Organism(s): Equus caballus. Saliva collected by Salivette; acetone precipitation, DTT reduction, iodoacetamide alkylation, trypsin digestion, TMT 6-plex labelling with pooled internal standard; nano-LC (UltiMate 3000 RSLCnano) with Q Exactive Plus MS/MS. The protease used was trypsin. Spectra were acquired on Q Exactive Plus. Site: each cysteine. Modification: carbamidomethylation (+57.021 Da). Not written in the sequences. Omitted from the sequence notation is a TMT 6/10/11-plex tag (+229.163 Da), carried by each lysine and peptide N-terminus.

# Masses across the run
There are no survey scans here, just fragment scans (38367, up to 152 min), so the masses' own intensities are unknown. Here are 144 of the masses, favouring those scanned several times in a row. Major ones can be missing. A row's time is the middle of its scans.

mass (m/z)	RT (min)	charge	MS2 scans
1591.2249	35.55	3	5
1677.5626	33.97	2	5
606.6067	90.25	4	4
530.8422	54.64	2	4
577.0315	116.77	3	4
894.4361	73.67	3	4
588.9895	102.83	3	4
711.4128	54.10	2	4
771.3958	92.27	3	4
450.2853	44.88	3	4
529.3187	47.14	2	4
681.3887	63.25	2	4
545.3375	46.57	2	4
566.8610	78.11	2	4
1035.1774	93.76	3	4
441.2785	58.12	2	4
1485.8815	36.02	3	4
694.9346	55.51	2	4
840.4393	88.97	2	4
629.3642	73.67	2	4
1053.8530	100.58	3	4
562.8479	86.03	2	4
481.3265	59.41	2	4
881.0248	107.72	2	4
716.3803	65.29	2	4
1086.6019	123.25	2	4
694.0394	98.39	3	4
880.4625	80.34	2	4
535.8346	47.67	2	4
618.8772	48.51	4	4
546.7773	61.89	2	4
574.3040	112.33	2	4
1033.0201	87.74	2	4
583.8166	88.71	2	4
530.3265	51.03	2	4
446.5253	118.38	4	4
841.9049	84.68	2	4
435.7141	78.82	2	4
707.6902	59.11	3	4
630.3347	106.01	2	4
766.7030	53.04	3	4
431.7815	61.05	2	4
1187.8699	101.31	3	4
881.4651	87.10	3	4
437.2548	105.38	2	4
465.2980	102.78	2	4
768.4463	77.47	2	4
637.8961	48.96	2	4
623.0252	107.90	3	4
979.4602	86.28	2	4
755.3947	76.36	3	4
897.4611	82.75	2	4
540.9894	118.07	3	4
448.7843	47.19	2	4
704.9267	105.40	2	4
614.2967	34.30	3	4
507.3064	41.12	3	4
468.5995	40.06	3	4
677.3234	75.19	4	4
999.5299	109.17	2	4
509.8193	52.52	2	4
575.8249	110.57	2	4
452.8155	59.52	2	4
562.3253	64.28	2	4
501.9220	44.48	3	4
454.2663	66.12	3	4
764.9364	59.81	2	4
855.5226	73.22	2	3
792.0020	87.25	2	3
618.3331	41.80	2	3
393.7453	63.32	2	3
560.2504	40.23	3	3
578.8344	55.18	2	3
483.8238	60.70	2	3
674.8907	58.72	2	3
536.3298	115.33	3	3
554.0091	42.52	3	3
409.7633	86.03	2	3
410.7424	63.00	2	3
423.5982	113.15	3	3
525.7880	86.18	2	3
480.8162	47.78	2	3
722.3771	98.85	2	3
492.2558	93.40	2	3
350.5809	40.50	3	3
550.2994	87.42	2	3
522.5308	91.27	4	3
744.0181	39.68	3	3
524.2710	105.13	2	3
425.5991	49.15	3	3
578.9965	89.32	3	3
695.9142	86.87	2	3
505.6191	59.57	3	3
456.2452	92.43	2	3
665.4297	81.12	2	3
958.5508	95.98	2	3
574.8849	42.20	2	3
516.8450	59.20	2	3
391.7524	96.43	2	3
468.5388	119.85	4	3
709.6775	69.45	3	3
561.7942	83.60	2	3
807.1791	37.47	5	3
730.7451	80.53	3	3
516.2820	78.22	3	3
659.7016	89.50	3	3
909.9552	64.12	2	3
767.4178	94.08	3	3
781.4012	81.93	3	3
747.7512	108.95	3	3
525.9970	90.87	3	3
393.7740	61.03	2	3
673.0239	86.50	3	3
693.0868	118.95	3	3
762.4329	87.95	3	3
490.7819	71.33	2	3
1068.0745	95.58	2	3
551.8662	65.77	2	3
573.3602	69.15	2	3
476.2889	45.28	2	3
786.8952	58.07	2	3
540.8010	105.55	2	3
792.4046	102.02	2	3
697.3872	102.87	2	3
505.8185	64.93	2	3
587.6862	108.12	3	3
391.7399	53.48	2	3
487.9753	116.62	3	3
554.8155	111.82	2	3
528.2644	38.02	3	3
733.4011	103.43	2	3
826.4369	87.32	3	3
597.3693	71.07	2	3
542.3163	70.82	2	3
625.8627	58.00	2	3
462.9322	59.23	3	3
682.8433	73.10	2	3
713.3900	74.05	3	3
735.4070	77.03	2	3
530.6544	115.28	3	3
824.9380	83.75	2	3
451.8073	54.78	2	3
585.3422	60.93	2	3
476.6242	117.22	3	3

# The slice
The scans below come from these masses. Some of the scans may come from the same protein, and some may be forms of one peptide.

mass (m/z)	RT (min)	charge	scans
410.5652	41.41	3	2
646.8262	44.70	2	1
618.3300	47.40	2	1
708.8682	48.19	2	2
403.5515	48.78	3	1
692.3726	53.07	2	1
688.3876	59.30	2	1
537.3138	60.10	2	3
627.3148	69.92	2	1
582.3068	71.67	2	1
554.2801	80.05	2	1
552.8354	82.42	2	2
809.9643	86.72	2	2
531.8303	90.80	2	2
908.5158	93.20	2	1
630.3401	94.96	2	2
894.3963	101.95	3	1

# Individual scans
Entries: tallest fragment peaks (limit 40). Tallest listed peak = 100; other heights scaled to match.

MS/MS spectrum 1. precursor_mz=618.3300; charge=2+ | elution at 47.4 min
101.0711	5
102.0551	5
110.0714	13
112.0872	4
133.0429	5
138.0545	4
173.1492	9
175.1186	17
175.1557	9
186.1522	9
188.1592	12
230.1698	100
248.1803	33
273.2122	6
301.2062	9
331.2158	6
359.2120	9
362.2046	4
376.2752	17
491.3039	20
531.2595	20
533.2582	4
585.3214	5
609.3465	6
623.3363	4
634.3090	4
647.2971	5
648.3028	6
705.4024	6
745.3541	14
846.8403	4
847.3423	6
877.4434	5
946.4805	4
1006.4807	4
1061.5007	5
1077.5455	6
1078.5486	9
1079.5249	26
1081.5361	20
Assignment: EGDVDKD, probability 75%
Peak assignments:
- 491.30: y(2)
- 705.40: y(4)
- 877.44: y(6)
- 359.21: b(1)
- 531.26: b(3)
- 745.35: b(5)
- 331.22: a(1)
- 102.06: imm(E)
- 230.17: tag ion

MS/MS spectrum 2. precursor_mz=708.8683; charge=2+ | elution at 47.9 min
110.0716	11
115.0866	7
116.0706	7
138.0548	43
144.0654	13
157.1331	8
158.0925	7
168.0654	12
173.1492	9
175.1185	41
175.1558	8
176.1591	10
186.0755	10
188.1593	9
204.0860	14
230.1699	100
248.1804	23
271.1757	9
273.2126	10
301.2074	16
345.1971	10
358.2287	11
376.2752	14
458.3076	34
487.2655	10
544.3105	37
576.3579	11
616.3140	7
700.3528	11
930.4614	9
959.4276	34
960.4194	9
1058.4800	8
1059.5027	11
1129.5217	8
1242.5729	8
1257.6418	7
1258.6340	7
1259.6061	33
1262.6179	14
Assignment: QEENNDVALR, probability 99%
Peak assignments:
- 175.12: y(1)
- 458.31: y(4)
- 930.46: y(8)
- 1059.50: y(9)
- 358.23: b(1)
- 487.27: b(2)
- 616.31: b(3)
- 959.43: b(6)
- 1058.48: b(7)
- 1129.52: b(8)
- 158.09: y(1)-NH3
- 271.18: y(2)-NH3
- 700.35: parent-NH3++
- 230.17: tag ion

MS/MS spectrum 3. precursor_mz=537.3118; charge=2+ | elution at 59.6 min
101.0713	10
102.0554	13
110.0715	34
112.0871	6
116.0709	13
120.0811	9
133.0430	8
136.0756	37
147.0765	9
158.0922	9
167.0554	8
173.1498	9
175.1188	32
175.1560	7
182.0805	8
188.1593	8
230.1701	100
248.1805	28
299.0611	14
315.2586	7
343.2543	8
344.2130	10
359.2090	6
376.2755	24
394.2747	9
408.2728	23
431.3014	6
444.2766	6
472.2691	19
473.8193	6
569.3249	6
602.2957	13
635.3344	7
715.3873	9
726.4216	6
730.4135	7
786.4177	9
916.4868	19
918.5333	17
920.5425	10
Assignment: ENELALR, probability 70%
Peak assignments:
- 175.12: y(1)
- 359.21: b(1)
- 602.30: b(3)
- 715.39: b(4)
- 786.42: b(5)
- 158.09: y(1)-NH3
- 102.06: imm(E)
- 112.09: imm(R-NH3)
- 230.17: tag ion

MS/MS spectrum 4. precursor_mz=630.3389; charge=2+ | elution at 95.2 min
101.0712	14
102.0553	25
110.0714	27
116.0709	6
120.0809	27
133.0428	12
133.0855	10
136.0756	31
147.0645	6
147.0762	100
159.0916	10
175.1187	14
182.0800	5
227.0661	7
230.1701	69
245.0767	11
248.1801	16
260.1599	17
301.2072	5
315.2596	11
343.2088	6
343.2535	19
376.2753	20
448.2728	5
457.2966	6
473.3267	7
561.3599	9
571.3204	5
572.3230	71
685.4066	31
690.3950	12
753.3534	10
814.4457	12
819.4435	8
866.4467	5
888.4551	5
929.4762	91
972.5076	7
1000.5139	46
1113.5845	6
Assignment: LNDLEDALQ, probability 99%
Peak assignments:
- 147.08: y(1)
- 260.16: y(2)
- 343.25: b(1)
- 457.30: b(2)
- 572.32: b(3)
- 685.41: b(4)
- 814.45: b(5)
- 929.48: b(6)
- 1000.51: b(7)
- 315.26: a(1)
- 227.07: internal-ED-H2O
- 245.08: internal-ED
- 101.07: imm(Q)
- 102.06: imm(E)
- 230.17: tag ion

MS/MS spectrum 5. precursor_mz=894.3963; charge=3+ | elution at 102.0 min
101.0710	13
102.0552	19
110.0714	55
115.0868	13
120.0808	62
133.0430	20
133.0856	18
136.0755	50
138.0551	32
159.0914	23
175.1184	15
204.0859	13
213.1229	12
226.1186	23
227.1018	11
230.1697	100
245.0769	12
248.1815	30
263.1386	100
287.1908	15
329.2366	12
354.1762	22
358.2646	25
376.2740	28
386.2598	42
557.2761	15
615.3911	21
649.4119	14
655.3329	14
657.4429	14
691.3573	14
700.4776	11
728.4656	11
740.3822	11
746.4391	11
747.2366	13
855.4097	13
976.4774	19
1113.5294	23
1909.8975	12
Assignment: GVPWCFHPVAVDDSSEDECPF picked at isotope +2, probability 90%
Peak assignments:
- 263.14: y(2)
- 287.19: b(1)
- 386.26: b(2)
- 976.48: b(6)
- 1113.53: b(7)
- 557.28: b(7)++
- 655.33: b(9)++
- 740.38: b(11)++
- 855.41: b(13)++
- 358.26: a(2)
- 102.06: imm(E)
- 110.07: imm(H)
- 120.08: imm(F)
- 133.04: imm(C(cam))
- 159.09: imm(W)
- 230.17: tag ion

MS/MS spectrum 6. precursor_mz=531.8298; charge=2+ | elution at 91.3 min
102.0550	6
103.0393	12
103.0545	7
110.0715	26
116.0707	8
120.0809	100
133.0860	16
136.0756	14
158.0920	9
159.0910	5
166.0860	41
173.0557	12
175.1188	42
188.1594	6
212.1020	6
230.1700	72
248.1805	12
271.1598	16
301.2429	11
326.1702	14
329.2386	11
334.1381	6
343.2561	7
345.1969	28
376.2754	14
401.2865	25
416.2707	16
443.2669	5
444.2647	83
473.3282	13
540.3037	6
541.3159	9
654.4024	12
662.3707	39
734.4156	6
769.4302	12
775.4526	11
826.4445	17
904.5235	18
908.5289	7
Assignment: VFADLIR, probability 85%
Peak assignments:
- 175.12: y(1)
- 401.29: y(3)
- 734.42: y(6)
- 329.24: b(1)
- 662.37: b(4)
- 775.45: b(5)
- 158.09: y(1)-NH3
- 301.24: a(1)
- 334.14: internal-FAD
- 120.08: imm(F)
- 230.17: tag ion

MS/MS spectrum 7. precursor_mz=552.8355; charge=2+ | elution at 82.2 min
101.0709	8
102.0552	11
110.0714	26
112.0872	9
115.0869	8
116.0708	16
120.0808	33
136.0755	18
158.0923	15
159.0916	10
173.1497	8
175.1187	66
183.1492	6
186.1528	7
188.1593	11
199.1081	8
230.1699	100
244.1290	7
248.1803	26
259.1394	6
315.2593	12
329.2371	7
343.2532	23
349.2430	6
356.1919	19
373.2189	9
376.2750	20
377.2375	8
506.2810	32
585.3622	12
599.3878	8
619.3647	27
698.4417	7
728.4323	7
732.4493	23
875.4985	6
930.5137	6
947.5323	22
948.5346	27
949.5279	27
Assignment: FEILPTR, probability 98%
Peak assignments:
- 175.12: y(1)
- 373.22: y(3)
- 599.39: y(5)
- 728.43: y(6)
- 377.24: b(1)
- 506.28: b(2)
- 619.36: b(3)
- 732.45: b(4)
- 158.09: y(1)-NH3
- 259.14: y(2)-NH3
- 356.19: y(3)-NH3
- 349.24: a(1)
- 102.06: imm(E)
- 112.09: imm(R-NH3)
- 120.08: imm(F)
- 230.17: tag ion

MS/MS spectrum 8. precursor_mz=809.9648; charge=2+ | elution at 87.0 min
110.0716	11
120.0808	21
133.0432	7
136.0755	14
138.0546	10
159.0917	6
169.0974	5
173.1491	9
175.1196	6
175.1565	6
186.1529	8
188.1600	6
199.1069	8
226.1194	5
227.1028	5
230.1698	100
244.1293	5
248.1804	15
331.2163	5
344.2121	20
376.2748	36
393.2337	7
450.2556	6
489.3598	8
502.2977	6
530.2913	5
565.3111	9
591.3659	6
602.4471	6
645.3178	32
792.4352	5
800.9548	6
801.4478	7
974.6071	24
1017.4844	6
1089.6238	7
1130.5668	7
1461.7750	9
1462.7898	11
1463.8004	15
Assignment: NWN[Deamidated]GSVEILK, probability 99%
Peak assignments:
- 376.27: y(1)
- 489.36: y(2)
- 602.45: y(3)
- 974.61: y(7)
- 1089.62: y(8)
- 344.21: b(1)
- 530.29: b(2)
- 645.32: b(3)
- 1017.48: b(7)
- 1130.57: b(8)
- 502.30: a(2)
- 800.95: parent-H2O++
- 801.45: parent-NH3++
- 226.12: internal-GSV-H2O
- 244.13: internal-GSV
- 159.09: imm(W)
- 230.17: tag ion

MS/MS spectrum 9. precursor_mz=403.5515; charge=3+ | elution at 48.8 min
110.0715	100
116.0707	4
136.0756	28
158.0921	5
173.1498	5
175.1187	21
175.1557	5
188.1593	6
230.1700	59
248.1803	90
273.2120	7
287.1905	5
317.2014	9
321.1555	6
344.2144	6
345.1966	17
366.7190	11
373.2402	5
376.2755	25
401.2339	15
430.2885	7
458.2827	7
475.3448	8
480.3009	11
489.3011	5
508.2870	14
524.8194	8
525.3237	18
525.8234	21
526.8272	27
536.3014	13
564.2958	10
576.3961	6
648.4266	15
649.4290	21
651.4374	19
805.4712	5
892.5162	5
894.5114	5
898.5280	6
Assignment: GNYHAVYR, probability 98%
Peak assignments:
- 175.12: y(1)
- 508.29: y(4)
- 287.19: b(1)
- 401.23: b(2)
- 564.30: b(3)
- 158.09: y(1)-NH3
- 321.16: y(2)-NH3
- 373.24: a(2)
- 536.30: a(3)
- 110.07: imm(H)
- 136.08: imm(Y)
- 230.17: tag ion

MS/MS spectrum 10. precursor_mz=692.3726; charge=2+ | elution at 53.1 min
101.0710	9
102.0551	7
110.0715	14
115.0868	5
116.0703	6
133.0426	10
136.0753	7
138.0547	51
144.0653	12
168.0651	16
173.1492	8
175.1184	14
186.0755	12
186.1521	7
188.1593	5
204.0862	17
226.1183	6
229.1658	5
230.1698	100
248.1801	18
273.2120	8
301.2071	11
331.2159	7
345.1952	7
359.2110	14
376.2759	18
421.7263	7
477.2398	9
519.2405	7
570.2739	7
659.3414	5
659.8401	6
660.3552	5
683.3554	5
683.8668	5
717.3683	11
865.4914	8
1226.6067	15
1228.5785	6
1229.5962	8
Assignment: ECPQYTK, probability 35%
Peak assignments:
- 376.28: y(1)
- 865.49: y(5)
- 359.21: b(1)
- 519.24: b(2)
- 331.22: a(1)
- 683.36: parent-H2O++
- 683.87: parent-NH3++
- 101.07: imm(Q)
- 102.06: imm(E)
- 133.04: imm(C(cam))
- 136.08: imm(Y)
- 230.17: tag ion

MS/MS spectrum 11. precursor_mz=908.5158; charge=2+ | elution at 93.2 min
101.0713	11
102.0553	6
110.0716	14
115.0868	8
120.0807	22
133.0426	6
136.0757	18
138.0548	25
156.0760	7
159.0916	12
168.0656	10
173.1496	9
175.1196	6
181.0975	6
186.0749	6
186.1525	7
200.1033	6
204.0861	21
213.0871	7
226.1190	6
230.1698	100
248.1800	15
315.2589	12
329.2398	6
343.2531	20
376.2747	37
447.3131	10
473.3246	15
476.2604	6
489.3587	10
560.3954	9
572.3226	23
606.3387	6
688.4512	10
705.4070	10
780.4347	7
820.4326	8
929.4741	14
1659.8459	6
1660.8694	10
Against scan 4, this peptide measures about 556.35 Da heavier. Shared peaks include scan 4's b(1), b(3) and b(6).
Assignment: LNDLEDALQQAK, probability 75%
Peak assignments:
- 376.27: y(1)
- 447.31: y(2)
- 343.25: b(1)
- 572.32: b(3)
- 929.47: b(6)
- 315.26: a(1)
- 101.07: imm(Q)
- 102.06: imm(E)
- 230.17: tag ion

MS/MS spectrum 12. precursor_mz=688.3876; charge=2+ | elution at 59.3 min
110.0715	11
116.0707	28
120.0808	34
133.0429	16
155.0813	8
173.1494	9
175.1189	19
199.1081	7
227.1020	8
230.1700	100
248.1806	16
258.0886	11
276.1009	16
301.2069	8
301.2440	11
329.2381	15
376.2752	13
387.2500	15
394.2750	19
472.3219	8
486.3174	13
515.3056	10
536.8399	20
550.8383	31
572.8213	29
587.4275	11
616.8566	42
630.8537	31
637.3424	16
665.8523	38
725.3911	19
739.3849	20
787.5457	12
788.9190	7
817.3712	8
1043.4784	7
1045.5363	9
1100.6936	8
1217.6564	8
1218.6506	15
Assignment: no reliable match

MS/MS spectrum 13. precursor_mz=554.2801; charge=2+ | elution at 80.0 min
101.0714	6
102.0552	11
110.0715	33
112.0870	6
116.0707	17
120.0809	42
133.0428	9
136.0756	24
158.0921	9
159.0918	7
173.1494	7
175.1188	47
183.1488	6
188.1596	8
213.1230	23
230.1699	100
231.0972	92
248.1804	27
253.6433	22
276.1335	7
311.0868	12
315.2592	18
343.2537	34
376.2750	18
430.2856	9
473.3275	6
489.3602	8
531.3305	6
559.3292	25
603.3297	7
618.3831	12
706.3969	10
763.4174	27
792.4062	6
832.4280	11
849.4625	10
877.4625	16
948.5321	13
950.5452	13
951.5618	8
Assignment: LSEFGNPD, probability 99%
Peak assignments:
- 231.10: y(2)
- 343.25: b(1)
- 430.29: b(2)
- 559.33: b(3)
- 706.40: b(4)
- 763.42: b(5)
- 877.46: b(6)
- 315.26: a(1)
- 531.33: a(3)
- 849.46: a(6)
- 102.06: imm(E)
- 120.08: imm(F)
- 230.17: tag ion

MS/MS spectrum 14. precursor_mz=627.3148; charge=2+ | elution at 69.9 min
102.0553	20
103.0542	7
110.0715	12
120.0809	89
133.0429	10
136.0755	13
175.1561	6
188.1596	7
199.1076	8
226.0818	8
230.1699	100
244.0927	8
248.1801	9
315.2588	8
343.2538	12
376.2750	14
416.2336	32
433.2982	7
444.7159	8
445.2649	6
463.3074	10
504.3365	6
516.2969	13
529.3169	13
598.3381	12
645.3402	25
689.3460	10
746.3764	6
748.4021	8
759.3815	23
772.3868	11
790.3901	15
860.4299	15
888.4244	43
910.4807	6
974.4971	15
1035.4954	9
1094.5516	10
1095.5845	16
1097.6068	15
Assignment: TNAENEFVT, probability 99%
Peak assignments:
- 445.26: b(2)
- 516.30: b(3)
- 645.34: b(4)
- 759.38: b(5)
- 888.42: b(6)
- 1035.50: b(7)
- 102.06: y(1)-H2O
- 860.43: a(6)
- 120.08: imm(F)
- 230.17: tag ion

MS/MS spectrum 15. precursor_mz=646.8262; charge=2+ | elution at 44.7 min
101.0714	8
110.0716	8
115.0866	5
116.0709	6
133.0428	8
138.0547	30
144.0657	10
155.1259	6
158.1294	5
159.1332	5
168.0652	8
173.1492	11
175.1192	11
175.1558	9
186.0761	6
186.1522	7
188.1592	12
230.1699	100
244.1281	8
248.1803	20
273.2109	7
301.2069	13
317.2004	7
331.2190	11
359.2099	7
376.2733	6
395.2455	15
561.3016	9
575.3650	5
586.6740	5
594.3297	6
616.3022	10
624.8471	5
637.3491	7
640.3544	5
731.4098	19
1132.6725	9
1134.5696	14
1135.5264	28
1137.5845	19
Assignment: no confident match

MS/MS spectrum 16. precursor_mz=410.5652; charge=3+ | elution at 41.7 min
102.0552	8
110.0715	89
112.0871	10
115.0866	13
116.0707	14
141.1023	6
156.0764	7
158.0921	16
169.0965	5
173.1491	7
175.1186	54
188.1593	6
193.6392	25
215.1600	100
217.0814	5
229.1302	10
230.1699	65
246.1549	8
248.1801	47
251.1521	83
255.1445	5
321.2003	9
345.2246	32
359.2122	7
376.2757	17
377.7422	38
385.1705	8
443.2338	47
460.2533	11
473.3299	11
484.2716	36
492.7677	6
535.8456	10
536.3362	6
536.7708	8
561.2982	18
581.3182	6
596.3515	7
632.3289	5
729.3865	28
Assignment: RDPATDVAR, probability 99%
Peak assignments:
- 175.12: y(1)
- 246.15: y(2)
- 345.22: y(3)
- 460.25: y(4)
- 561.30: y(5)
- 632.33: y(6)
- 729.39: y(7)
- 193.64: b(1)++
- 251.15: b(2)++
- 443.23: b(6)++
- 492.77: b(7)++
- 158.09: y(1)-NH3
- 229.13: y(2)-NH3
- 484.27: b(2)-NH3
- 581.32: b(3)-NH3
- 141.10: internal-PA-CO
- 169.10: internal-PA
- 217.08: internal-TD
- 385.17: internal-DPAT
- 112.09: imm(R-NH3)
- 230.17: tag ion

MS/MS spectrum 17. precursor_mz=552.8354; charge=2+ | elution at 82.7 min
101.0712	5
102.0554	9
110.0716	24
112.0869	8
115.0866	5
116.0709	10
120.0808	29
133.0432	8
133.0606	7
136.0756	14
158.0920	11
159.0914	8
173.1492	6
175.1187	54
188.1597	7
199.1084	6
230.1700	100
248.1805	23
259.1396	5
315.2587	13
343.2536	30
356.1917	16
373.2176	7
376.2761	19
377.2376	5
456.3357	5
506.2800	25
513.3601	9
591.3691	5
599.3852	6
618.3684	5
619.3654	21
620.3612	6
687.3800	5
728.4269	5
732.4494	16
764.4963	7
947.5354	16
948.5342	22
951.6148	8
Same precursor as scan 7. Shared peaks include that scan's b(1), b(2), b(3), b(4), y(1), y(3), y(5) and y(6).
Assignment: FEILPTR, probability 98%
Peak assignments:
- 175.12: y(1)
- 373.22: y(3)
- 599.39: y(5)
- 728.43: y(6)
- 377.24: b(1)
- 506.28: b(2)
- 619.37: b(3)
- 732.45: b(4)
- 158.09: y(1)-NH3
- 259.14: y(2)-NH3
- 356.19: y(3)-NH3
- 591.37: a(3)
- 102.06: imm(E)
- 112.09: imm(R-NH3)
- 120.08: imm(F)
- 230.17: tag ion

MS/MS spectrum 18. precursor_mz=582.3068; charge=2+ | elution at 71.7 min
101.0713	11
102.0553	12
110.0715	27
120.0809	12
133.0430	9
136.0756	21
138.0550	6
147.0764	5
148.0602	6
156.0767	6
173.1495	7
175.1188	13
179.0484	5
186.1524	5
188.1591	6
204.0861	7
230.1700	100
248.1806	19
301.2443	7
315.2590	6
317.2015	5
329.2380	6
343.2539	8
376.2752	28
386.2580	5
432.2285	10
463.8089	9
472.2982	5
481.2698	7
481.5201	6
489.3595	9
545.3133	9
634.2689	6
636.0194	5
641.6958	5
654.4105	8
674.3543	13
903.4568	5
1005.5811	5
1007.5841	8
Assignment: SDLETQIE, probability 85%
Peak assignments:
- 148.06: y(1)
- 317.20: b(1)
- 432.23: b(2)
- 545.31: b(3)
- 674.35: b(4)
- 903.46: b(6)
- 101.07: imm(Q)
- 102.06: imm(E)
- 230.17: tag ion

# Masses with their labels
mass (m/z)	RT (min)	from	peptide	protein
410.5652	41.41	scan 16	RDPATDVAR	TGM3
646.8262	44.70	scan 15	unknown	-
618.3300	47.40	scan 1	EGDVDKD (uncertain)	TGM3, if the peptide is right
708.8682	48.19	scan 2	QEENNDVALR	Lipocalin/cytosolic fatty-acid binding domain-containing protein (A0A3Q2HUS7)
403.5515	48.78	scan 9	GNYHAVYR	EF-hand domain-containing protein (A0A3Q2I6I4)
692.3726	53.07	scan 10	ECPQYTK (only a guess)	EF-hand domain-containing protein (A0A3Q2I6I4), if the peptide is right
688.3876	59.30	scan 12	unknown	-
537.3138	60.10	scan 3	ENELALR (uncertain)	-
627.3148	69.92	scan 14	TNAENEFVT	KRT1 of Homo sapiens (or a close relative), a contaminant
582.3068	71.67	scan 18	SDLETQIE	KRT24 (or a close relative)
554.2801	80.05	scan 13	LSEFGNPD	Lipocalin/cytosolic fatty-acid binding domain-containing protein (A0A3Q2HUS7)
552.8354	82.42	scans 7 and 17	FEILPTR	TGM3
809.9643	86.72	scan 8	NWN[Deamidated]GSVEILK	TGM3
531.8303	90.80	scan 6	VFADLIR	Lipocalin/cytosolic fatty-acid binding domain-containing protein (A0A3Q2HUS7)
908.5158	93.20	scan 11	LNDLEDALQQAK (uncertain)	KRT1 of Homo sapiens (or a close relative), a contaminant, if the peptide is right
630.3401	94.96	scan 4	LNDLEDALQ	KRT1 of Homo sapiens (or a close relative), a contaminant
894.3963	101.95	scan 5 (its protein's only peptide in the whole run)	GVPWCFHPVAVDDSSEDECPF picked at isotope +2	TFF1 (rests on one peptide)

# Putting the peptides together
- Scans 2, 6 and 13: 3 peptides of Lipocalin/cytosolic fatty-acid binding domain-containing protein (LOC100056127, A0A3Q2HUS7). These scans cover residues 40-49, 81-87 and 134-141 of its 202 residues.
- Scans 4 and 14: 2 peptides of Keratin, type II cytoskeletal 1 (KRT1, P04264, Homo sapiens), a common contaminant. These scans cover residues 278-286 and 444-452 of its 644 residues. Scan 11 may belong here too.
- Scans 7, 8, 16 and 17: 3 peptides of protein-glutamine gamma-glutamyltransferase (TGM3, F6YMM5). These scans cover residues 202-210, 250-259 and 660-666 of its 694 residues. Scan 1 may belong here too.